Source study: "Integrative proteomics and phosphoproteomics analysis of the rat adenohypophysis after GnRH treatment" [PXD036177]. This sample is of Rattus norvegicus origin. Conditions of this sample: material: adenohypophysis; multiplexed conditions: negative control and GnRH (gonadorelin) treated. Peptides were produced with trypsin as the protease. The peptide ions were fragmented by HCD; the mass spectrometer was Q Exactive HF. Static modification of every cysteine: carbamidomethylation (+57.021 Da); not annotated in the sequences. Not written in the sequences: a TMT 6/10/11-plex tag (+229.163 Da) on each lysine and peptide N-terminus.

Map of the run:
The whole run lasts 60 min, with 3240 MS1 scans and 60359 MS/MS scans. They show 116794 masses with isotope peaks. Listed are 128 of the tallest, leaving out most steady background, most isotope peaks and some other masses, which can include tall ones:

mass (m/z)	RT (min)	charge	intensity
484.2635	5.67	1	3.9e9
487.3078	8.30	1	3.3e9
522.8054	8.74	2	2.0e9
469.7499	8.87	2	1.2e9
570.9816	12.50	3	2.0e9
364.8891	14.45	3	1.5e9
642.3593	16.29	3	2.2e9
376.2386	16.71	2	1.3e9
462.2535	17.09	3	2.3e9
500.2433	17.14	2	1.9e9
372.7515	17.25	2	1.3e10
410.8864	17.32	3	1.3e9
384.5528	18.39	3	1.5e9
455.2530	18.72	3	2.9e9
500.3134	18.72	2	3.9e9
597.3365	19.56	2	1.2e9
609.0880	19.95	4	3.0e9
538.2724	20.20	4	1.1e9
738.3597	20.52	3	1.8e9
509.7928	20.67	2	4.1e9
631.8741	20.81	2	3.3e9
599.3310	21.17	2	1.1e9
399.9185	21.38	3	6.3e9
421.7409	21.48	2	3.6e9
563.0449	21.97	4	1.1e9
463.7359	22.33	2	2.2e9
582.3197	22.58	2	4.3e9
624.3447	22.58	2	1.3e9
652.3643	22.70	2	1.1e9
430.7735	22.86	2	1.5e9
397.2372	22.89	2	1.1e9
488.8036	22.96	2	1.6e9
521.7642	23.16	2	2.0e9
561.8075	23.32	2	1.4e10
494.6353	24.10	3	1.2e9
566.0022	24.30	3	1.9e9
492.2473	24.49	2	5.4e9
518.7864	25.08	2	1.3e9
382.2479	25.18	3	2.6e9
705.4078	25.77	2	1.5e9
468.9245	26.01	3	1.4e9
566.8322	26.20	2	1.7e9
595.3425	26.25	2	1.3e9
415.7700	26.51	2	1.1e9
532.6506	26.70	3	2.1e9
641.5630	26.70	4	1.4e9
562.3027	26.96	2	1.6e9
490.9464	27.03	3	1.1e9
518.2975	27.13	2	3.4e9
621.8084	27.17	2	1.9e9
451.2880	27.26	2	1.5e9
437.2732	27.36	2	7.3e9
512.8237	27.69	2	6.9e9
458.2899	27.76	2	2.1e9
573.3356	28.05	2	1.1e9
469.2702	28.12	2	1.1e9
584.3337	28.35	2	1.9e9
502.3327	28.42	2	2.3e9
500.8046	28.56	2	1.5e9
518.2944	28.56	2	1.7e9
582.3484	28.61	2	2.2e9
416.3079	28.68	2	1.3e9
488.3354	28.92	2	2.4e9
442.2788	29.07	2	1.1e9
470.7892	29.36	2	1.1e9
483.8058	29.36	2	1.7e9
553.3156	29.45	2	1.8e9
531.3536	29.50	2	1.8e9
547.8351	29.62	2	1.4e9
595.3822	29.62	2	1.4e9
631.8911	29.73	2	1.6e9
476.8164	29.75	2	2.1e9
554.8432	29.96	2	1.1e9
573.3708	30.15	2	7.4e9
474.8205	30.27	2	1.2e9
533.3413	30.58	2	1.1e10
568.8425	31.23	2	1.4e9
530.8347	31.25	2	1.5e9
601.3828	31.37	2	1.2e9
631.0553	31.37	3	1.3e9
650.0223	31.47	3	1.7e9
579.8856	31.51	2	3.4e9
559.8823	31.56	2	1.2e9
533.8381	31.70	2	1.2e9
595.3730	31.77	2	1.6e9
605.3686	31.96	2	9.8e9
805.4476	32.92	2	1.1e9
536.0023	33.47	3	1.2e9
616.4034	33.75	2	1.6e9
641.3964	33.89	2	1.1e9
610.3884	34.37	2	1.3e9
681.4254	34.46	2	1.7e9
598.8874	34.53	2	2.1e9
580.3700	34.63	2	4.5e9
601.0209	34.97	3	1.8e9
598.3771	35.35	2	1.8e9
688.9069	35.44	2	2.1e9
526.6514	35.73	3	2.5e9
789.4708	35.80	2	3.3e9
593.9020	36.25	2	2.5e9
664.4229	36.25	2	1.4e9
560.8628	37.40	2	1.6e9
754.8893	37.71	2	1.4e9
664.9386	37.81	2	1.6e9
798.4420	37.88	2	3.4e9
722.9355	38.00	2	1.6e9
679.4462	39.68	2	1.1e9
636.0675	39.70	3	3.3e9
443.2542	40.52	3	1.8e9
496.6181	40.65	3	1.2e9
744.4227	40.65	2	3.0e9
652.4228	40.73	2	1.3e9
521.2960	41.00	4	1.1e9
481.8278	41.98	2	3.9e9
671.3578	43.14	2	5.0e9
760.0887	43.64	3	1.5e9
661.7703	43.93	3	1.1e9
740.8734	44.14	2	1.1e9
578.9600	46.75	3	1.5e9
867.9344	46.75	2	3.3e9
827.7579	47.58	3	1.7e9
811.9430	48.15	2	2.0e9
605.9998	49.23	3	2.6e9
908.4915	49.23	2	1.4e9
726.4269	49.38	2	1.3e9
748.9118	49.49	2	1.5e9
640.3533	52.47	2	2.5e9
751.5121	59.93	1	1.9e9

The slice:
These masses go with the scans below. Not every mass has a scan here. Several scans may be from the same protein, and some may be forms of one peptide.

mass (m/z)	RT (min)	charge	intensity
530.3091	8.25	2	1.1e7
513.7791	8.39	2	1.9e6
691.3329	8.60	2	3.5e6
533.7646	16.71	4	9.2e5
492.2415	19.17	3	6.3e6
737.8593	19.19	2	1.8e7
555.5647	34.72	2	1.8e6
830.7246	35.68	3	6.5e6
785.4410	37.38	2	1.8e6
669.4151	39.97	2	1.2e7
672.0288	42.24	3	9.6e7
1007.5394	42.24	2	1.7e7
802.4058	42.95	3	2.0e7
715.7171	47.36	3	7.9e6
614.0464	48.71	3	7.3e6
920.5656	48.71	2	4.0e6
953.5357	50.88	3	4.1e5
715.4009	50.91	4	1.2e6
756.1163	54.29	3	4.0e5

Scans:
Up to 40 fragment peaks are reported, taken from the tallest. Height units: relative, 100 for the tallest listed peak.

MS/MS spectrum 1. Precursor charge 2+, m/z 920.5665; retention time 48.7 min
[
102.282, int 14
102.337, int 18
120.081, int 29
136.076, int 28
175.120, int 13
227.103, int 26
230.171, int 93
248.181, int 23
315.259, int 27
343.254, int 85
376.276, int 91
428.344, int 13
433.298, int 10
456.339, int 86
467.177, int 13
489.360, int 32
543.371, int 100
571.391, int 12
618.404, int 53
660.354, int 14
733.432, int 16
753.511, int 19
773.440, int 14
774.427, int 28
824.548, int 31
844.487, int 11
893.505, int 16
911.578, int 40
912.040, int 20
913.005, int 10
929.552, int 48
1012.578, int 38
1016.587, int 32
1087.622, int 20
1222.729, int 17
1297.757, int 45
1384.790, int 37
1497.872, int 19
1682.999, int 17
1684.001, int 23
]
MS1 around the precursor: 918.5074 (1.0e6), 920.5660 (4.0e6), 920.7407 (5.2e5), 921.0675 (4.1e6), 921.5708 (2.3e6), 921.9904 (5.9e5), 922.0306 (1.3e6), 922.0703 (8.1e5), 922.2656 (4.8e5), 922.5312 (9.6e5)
Sequence: LISPLASPVDEIK, confident
Source protein: AT hook containing transcription factor 1 (Ahctf1, A0A0G2K160)
What each peak is: 230.171 (tag ion), 315.259 (a1), 343.254 (b1), 376.276 (y1), 428.344 (a2), 456.339 (b2), 489.360 (y2), 543.371 (b3), 618.404 (y3), 733.432 (y4), 753.511 (b5), 824.548 (b6), 911.578 (b7), 929.552 (y6), 1016.587 (y7), 1087.622 (y8), 1222.729 (b10), 1297.757 (y10), 1384.790 (y11), 1497.872 (y12)

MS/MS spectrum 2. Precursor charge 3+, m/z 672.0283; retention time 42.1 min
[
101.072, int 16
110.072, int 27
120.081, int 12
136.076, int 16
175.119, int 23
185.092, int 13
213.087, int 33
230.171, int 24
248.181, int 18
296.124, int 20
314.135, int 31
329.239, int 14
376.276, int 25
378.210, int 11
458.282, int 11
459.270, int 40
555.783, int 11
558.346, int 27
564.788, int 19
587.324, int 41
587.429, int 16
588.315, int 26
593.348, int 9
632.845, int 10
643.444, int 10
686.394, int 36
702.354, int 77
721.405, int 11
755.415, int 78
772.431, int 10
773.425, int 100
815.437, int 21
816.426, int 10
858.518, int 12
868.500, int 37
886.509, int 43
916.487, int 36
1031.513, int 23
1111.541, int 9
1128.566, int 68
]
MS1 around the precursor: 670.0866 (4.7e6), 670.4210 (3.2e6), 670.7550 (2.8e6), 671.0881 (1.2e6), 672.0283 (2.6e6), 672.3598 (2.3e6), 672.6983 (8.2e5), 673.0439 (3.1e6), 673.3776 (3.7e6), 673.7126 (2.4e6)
Sequence: VEEVSLPDTINEGQVR, confident
Source protein: Prostaglandin reductase 2 (Ptgr2, Q5BK81)
What each peak is: 101.072 (imm Q), 175.119 (y1), 185.092 (int(PD-28)), 213.087 (int(PD)), 230.171 (tag ion), 296.124 (int(PDT-18)), 314.135 (int(PDT)), 329.239 (b1), 458.282 (b2), 459.270 (y4), 555.783 (y10-18^2+), 564.788 (y10^2+), 587.324 (b3), 588.315 (y5), 686.394 (b4), 702.354 (y6), 755.415 (b5-18), 773.425 (b5), 815.437 (y7), 858.518 (a6), 868.500 (b6-18), 886.509 (b6), 916.487 (y8), 1031.513 (y9), 1111.541 (y10-17), 1128.566 (y10)

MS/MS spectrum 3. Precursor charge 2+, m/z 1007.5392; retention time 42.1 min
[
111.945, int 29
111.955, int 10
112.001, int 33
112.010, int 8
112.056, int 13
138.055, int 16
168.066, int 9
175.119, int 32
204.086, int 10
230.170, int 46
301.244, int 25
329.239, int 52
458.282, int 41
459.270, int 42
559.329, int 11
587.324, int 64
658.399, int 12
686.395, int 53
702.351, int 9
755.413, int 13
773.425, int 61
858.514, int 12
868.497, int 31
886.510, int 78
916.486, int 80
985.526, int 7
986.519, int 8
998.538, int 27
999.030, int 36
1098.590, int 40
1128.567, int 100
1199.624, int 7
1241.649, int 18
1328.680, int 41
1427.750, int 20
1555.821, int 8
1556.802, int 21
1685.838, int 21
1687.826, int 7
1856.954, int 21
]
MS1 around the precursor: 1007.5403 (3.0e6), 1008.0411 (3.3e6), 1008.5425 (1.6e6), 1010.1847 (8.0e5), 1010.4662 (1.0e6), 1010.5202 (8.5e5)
The same neutral mass as scan 2, at another charge and at about the same time. Shared peaks include that scan's b4, b5, b6, y1, y4, y6, y8 and y10.
Sequence: VEEVSLPDTINEGQVR, confident
Source protein: Prostaglandin reductase 2 (Ptgr2, Q5BK81)
What each peak is: 175.119 (y1), 230.170 (tag ion), 301.244 (a1), 329.239 (b1), 458.282 (b2), 459.270 (y4), 559.329 (a3), 587.324 (b3), 658.399 (a4), 686.395 (b4), 702.351 (y6), 755.413 (b5-18), 773.425 (b5), 858.514 (a6), 868.497 (b6-18), 886.510 (b6), 916.486 (y8), 998.538 (prec-18^2+), 999.030 (prec-17^2+), 1098.590 (b8), 1128.567 (y10), 1241.649 (y11), 1328.680 (y12), 1427.750 (y13), 1555.821 (b12), 1556.802 (y14), 1685.838 (y15)

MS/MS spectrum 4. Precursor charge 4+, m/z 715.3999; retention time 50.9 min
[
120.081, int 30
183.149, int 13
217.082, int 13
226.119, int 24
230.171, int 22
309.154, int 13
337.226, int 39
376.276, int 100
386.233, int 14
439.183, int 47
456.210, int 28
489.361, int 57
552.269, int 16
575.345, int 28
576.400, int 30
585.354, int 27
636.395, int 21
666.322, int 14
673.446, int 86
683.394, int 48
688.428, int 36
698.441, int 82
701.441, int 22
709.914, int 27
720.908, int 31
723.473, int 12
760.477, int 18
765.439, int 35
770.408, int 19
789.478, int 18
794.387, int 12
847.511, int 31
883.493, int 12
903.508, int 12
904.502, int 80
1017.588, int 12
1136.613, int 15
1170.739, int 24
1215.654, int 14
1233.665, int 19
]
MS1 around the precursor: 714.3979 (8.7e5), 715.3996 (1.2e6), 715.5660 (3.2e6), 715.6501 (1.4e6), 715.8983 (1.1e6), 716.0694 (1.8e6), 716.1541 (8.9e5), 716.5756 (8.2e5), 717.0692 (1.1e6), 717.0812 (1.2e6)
Sequence: TMLLTDISEPQTEPLLSSPSLK, confident
Source protein: AT hook containing transcription factor 1 (Ahctf1, A0A0G2K160)
What each peak is: 217.082 (int(TD)), 226.119 (int(PQ)), 230.171 (tag ion), 337.226 (y4^2+), 376.276 (y1), 456.210 (int(EPQT)), 489.361 (y2), 575.345 (b3), 673.446 (y4), 688.428 (b4), 760.477 (y5), 789.478 (b5), 847.511 (y6), 904.502 (b6), 1017.588 (b7), 1170.739 (y9), 1215.654 (b9-18), 1233.665 (b9)

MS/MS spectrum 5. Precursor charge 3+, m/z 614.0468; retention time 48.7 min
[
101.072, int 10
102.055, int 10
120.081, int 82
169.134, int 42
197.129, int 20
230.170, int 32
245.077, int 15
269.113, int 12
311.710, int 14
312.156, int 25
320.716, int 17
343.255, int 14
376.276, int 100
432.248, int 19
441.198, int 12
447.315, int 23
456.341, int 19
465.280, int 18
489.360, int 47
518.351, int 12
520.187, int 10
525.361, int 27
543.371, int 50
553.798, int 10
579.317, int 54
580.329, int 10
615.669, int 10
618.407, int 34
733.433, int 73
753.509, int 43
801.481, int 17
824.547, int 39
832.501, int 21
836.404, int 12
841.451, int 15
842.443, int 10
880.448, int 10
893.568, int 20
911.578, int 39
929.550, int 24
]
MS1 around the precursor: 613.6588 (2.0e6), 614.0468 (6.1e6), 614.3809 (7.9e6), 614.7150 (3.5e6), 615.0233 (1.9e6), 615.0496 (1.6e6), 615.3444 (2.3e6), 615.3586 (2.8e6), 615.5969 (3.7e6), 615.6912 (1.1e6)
The same neutral mass as scan 1, in a different charge state and at about the same time. Shared peaks include scan 1's b5, b6, b7, y1, y2, y3, y4 and y6.
Sequence: LISPLASPVDEIK, confident
Source protein: AT hook containing transcription factor 1 (Ahctf1, A0A0G2K160)
What each peak is: 102.055 (imm E), 169.134 (int(PV-28)), 197.129 (int(PV)), 230.170 (tag ion), 245.077 (int(DE)), 312.156 (int(PVD)), 343.255 (b1), 376.276 (y1), 441.198 (int(PVDE)), 456.341 (b2), 465.280 (y6^2+), 489.360 (y2), 525.361 (b3-18), 543.371 (b3), 618.407 (y3), 733.433 (y4), 753.509 (b5), 824.547 (b6), 832.501 (y5), 893.568 (b7-18), 911.578 (b7), 929.550 (y6)

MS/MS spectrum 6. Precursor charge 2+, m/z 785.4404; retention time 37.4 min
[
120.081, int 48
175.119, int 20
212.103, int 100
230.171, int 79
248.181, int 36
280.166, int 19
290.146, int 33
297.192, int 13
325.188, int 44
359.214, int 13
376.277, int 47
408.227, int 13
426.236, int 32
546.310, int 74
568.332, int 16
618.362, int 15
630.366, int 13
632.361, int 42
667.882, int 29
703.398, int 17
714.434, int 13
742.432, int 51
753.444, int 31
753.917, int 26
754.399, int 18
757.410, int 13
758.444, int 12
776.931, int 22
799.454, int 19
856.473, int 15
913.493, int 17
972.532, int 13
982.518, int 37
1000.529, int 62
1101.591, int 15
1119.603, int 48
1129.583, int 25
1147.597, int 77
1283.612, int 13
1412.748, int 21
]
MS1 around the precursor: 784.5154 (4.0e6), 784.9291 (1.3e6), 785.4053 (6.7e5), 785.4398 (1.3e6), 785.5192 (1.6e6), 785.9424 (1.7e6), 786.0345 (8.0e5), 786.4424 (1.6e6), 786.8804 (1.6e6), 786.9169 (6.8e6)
Sequence: ENVQLMSYK, probable
Source protein: Nonsense-mediated mRNA decay factor SMG8 (Smg8, D3ZQ80)
What each peak is: 230.171 (tag ion), 359.214 (b1), 376.277 (y1), 757.410 (y4), 776.931 (prec-17^2+)

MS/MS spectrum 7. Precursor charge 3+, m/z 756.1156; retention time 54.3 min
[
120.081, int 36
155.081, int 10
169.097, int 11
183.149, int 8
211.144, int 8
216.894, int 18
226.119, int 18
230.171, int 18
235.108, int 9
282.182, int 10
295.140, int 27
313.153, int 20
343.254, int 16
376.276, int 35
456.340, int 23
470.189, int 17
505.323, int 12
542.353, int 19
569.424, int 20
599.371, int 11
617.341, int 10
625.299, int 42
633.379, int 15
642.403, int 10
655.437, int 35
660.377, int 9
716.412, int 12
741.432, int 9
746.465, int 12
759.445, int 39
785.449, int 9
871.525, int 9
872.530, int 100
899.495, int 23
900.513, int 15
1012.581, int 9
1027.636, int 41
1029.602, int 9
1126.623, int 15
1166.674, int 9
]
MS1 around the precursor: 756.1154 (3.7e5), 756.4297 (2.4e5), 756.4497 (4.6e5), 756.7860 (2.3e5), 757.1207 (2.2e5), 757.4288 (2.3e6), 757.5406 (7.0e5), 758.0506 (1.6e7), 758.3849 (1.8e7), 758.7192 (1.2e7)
Sequence: QAIGWNINIPALLQEK, confident
Source protein: WD repeat-containing protein 37 (Wdr37, A0ABK0LE87)
What each peak is: 230.171 (tag ion), 282.182 (int(IPA)), 376.276 (y1), 505.323 (y2), 542.353 (b3), 599.371 (b4), 633.379 (y3), 746.465 (y4), 785.449 (b5), 899.495 (b6), 1012.581 (b7), 1027.636 (y7), 1126.623 (b8)

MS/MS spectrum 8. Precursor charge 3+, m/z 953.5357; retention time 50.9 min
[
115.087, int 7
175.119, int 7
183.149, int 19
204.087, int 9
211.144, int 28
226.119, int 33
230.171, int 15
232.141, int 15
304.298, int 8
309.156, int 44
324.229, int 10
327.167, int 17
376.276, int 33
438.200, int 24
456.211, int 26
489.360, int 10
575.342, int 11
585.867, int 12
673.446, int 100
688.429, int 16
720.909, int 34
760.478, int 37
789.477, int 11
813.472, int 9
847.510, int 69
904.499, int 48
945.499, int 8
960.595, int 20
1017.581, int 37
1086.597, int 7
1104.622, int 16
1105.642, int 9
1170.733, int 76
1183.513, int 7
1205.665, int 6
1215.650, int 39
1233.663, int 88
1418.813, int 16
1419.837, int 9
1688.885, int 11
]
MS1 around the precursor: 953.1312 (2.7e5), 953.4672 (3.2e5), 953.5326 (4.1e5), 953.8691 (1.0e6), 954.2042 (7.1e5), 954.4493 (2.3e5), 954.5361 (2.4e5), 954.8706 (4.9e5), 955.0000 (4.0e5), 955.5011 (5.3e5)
Same neutral mass as scan 4, at another charge and at about the same time. Recurring here: scan 4's b7, b9, y1, y2, y4, y5, y6 and y9.
Sequence: TMLLTDISEPQTEPLLSSPSLK, confident
Source protein: AT hook containing transcription factor 1 (Ahctf1, A0A0G2K160)
What each peak is: 183.149 (int(PL-28)), 211.144 (int(PL)), 226.119 (int(PQ)), 230.171 (tag ion), 309.156 (int(PQT-18)), 324.229 (int(PLL)), 327.167 (int(PQT)), 376.276 (y1), 456.211 (int(EPQT)), 489.360 (y2), 575.342 (b3), 585.867 (y9^2+), 673.446 (y4), 688.429 (b4), 760.478 (y5), 789.477 (b5), 813.472 (y13^2+), 847.510 (y6), 904.499 (b6), 960.595 (y7), 1017.581 (b7), 1104.622 (b8), 1170.733 (y9), 1205.665 (a9), 1215.650 (b9-18), 1233.663 (b9)

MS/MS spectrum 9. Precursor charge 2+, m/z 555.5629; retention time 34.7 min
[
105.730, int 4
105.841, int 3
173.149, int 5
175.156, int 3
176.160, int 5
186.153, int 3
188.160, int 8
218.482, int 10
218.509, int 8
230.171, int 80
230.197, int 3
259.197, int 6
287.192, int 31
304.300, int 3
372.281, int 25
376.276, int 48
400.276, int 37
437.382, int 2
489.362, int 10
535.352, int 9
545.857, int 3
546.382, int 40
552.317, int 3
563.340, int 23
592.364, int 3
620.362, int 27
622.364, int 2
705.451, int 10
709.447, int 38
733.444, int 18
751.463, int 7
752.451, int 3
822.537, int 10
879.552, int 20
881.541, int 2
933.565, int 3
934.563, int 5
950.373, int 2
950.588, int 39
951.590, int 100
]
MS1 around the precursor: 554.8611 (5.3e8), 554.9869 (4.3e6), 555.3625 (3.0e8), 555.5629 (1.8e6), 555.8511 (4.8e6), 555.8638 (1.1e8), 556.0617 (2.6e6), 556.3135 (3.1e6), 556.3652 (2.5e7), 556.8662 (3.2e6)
Sequence: no confident match

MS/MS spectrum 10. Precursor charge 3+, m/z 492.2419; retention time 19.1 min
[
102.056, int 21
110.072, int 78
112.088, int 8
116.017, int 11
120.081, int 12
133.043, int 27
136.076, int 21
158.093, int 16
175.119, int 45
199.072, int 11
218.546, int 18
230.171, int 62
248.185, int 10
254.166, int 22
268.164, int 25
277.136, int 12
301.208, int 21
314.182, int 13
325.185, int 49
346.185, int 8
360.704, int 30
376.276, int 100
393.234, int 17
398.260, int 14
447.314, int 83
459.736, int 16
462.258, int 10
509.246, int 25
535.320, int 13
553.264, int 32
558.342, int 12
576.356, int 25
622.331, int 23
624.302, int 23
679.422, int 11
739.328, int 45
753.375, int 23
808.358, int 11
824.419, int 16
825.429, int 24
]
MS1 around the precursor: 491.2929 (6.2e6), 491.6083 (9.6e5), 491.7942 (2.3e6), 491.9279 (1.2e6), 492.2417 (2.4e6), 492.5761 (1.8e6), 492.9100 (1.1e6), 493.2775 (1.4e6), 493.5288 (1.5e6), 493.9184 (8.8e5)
Sequence: YCADCEAK, confident
Source protein: Small ArfGAP 1 (Smap1, A0ABK0L9X6)
What each peak is: 102.056 (imm E), 133.043 (imm C(cam)), 136.076 (imm Y), 230.171 (tag ion), 376.276 (y1), 393.234 (b1), 447.314 (y2), 553.264 (b2), 558.342 (y3-18), 576.356 (y3), 624.302 (b3), 739.328 (b4)
Probable co-eluting peptide: APHNAMLYGNR (3+, m/z 491.59): 175.119 (y1), 346.185 (y3), 398.260 (b2), 509.246 (y4), 535.320 (b3), 622.331 (y5), 753.375 (y6)

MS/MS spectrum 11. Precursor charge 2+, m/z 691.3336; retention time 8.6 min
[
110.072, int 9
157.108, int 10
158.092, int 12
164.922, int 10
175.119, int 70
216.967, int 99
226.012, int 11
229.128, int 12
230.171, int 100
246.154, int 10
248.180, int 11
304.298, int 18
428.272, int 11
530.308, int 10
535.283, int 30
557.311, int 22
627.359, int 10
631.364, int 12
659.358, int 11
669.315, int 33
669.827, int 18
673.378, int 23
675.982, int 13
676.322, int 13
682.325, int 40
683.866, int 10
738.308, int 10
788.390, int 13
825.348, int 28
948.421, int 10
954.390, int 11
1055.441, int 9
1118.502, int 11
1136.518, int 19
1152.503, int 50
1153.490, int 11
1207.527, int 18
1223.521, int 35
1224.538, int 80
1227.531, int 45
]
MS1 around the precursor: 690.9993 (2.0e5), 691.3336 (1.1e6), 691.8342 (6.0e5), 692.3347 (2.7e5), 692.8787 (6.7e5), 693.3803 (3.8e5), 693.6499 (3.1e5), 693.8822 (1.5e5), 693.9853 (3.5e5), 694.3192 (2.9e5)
Sequence: PTESGSCSTAR, confident
Source protein: WD repeat-containing protein 37 (Wdr37, A0ABK0LE87)
What each peak is: 157.108 (y1-18), 158.092 (y1-17), 175.119 (y1), 229.128 (y2-17), 230.171 (tag ion), 246.154 (y2), 428.272 (b2), 557.311 (b3), 682.325 (prec-18^2+), 738.308 (y7), 788.390 (b6), 825.348 (y8), 948.421 (b7), 954.390 (y9), 1055.441 (y10), 1118.502 (b9-18), 1136.518 (b9), 1207.527 (b10)

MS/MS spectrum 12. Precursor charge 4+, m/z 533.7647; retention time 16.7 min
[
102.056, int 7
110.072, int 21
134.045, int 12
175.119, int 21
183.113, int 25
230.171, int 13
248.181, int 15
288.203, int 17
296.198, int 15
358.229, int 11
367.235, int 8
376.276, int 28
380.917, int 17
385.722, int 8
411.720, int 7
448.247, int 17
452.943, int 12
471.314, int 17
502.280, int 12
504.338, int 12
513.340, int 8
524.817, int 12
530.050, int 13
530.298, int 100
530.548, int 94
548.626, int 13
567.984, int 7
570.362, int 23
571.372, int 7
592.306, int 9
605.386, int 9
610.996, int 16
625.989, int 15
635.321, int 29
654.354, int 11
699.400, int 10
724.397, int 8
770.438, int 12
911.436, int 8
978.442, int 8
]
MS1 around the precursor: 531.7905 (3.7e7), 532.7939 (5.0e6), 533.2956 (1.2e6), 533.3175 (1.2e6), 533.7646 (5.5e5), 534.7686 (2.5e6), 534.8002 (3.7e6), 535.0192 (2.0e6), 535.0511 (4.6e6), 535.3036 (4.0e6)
Sequence: QLVMN[Deamidated]HMHHEDQQVR, possible
Source protein: V-type proton ATPase subunit H (Atp6v1h, A0A8I5ZWI2), if the peptide is right
What each peak is: 102.056 (imm E), 110.072 (imm H), 175.119 (y1), 230.171 (tag ion), 358.229 (b1), 471.314 (b2), 911.436 (y7)

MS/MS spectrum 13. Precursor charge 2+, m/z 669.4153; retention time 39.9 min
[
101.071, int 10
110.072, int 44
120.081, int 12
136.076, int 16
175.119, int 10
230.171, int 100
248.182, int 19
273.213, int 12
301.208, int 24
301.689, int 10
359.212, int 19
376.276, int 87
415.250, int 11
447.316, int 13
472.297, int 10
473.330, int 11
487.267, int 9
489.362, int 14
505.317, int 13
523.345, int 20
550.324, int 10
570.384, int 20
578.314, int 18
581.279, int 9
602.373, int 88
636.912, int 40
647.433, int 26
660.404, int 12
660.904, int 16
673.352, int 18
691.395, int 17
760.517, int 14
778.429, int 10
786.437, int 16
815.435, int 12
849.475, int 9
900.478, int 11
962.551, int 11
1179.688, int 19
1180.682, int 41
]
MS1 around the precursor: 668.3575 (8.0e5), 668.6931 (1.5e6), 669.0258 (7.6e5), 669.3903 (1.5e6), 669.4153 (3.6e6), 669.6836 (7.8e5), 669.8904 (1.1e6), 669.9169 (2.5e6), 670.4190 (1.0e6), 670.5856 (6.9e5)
Sequence: ANYISALK, confident
Source protein: AT hook containing transcription factor 1 (Ahctf1, A0A0G2K160)
What each peak is: 136.076 (imm Y), 230.171 (tag ion), 273.213 (a1), 301.208 (b1), 376.276 (y1), 415.250 (b2), 489.362 (y2), 550.324 (a3), 578.314 (b3), 647.433 (y4), 660.404 (prec-18^2+), 660.904 (prec-17^2+), 691.395 (b4), 760.517 (y5), 778.429 (b5), 849.475 (b6), 962.551 (b7)

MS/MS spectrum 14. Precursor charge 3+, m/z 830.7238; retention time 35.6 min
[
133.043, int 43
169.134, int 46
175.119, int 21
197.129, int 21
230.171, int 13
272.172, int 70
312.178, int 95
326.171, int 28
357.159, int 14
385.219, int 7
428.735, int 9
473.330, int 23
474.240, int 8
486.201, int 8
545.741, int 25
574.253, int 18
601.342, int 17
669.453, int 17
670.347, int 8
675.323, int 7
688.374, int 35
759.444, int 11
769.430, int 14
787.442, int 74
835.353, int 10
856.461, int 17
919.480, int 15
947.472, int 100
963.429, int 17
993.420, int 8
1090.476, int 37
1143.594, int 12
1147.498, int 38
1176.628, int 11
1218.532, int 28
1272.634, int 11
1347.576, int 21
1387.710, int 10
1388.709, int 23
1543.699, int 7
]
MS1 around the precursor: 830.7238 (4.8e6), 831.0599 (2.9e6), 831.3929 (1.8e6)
Sequence: ELESVCPVEAGPGTCTFDHR, confident
Source protein: 2',5'-phosphodiesterase 12 (Pde12, Q6AXQ5)
What each peak is: 133.043 (imm C(cam)), 169.134 (int(PV-28)), 175.119 (y1), 197.129 (int(PV)), 230.171 (tag ion), 312.178 (y2), 326.171 (int(PVE)), 357.159 (int(VCP)), 486.201 (int(CPVE)), 545.741 (y9^2+), 574.253 (y10^2+), 601.342 (b3), 675.323 (y5), 688.374 (b4), 759.444 (a5), 769.430 (b5-18), 787.442 (b5), 835.353 (y6), 919.480 (a6), 947.472 (b6), 993.420 (y8), 1090.476 (y9), 1143.594 (b8), 1147.498 (y10), 1218.532 (y11), 1272.634 (b9), 1347.576 (y12), 1543.699 (y14)

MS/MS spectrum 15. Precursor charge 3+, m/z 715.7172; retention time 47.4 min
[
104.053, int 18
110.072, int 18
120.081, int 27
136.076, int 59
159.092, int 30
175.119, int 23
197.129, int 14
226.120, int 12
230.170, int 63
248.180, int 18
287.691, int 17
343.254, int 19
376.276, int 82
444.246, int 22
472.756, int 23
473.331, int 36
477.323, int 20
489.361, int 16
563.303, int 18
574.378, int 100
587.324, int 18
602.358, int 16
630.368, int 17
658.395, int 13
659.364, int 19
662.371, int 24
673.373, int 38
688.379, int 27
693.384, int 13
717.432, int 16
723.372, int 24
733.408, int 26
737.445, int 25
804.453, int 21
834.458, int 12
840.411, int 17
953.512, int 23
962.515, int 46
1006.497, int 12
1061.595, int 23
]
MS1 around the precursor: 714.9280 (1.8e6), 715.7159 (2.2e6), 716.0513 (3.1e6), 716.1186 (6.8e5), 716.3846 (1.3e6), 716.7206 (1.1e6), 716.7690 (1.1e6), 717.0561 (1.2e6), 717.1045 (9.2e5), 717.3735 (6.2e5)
Sequence: AFDLGATGVMTDYPTK, confident
Source protein: Lysophospholipase D GDPD1 (Gdpd1, Q0VGK4)
What each peak is: 104.053 (imm M), 120.081 (imm F), 136.076 (imm Y), 230.170 (tag ion), 287.691 (y3^2+), 376.276 (y1), 477.323 (y2), 563.303 (b3), 574.378 (y3), 733.408 (b5), 737.445 (y4), 804.453 (b6), 834.458 (y5-18), 953.512 (y6), 962.515 (b8), 1061.595 (b9)

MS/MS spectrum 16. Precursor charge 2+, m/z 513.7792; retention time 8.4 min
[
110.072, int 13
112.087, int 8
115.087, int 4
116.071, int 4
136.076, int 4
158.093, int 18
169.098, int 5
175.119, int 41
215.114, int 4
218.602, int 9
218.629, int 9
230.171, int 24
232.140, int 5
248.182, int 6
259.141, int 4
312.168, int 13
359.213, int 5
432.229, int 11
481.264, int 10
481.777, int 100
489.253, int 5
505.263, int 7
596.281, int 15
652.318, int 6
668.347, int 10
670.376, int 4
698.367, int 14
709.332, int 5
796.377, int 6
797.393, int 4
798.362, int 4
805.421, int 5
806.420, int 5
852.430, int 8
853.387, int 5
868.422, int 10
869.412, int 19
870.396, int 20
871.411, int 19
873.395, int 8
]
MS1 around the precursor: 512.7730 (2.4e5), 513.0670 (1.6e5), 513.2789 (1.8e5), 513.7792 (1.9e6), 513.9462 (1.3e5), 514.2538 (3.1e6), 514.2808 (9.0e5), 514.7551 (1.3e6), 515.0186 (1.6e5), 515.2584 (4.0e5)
Sequence: EGPGQPGR, probable
Source protein: PHD and RING finger domain-containing protein 1 (Phrf1, Q63625)
What each peak is: 112.087 (imm R-17), 158.093 (y1-17), 175.119 (y1), 215.114 (y2-17), 230.171 (tag ion), 232.140 (y2), 312.168 (y3-17), 359.213 (b1), 505.263 (prec-17^2+), 668.347 (y7), 670.376 (a5), 698.367 (b5)

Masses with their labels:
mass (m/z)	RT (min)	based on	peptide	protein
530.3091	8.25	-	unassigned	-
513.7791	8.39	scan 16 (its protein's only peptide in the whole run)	EGPGQPGR	Phrf1 (rests on one peptide)
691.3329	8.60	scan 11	PTESGSCSTAR	Wdr37
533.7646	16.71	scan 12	QLVMN[Deamidated]HMHHEDQQVR (uncertain)	Atp6v1h, if the peptide is right
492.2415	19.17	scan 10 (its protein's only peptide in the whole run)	YCADCEAK	Smap1 (rests on one peptide)
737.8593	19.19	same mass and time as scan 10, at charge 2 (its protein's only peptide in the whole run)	YCADCEAK	Smap1 (rests on one peptide)
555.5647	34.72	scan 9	unassigned	-
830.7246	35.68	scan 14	ELESVCPVEAGPGTCTFDHR	Pde12
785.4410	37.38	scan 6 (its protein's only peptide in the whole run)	ENVQLMSYK	Smg8 (rests on one peptide)
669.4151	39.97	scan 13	ANYISALK	Ahctf1
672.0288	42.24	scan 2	VEEVSLPDTINEGQVR	Ptgr2
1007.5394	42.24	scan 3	VEEVSLPDTINEGQVR	Ptgr2
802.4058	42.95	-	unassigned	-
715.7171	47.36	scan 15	AFDLGATGVMTDYPTK	Gdpd1
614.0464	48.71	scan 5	LISPLASPVDEIK	Ahctf1
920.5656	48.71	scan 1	LISPLASPVDEIK	Ahctf1
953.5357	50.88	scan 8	TMLLTDISEPQTEPLLSSPSLK	Ahctf1
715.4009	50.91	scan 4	TMLLTDISEPQTEPLLSSPSLK	Ahctf1
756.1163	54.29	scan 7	QAIGWNINIPALLQEK	Wdr37

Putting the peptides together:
- Scans 1, 4, 5, 8 and 13: 3 peptides of AT hook containing transcription factor 1 (Ahctf1, A0A0G2K160). These scans cover residues 1034-1041, 2149-2170 and 2265-2277 of its 2312 residues.
- Scans 7 and 11: 2 peptides of WD repeat-containing protein 37 (Wdr37, A0ABK0LE87). These scans cover residues 2-12 and 481-496 of its 496 residues.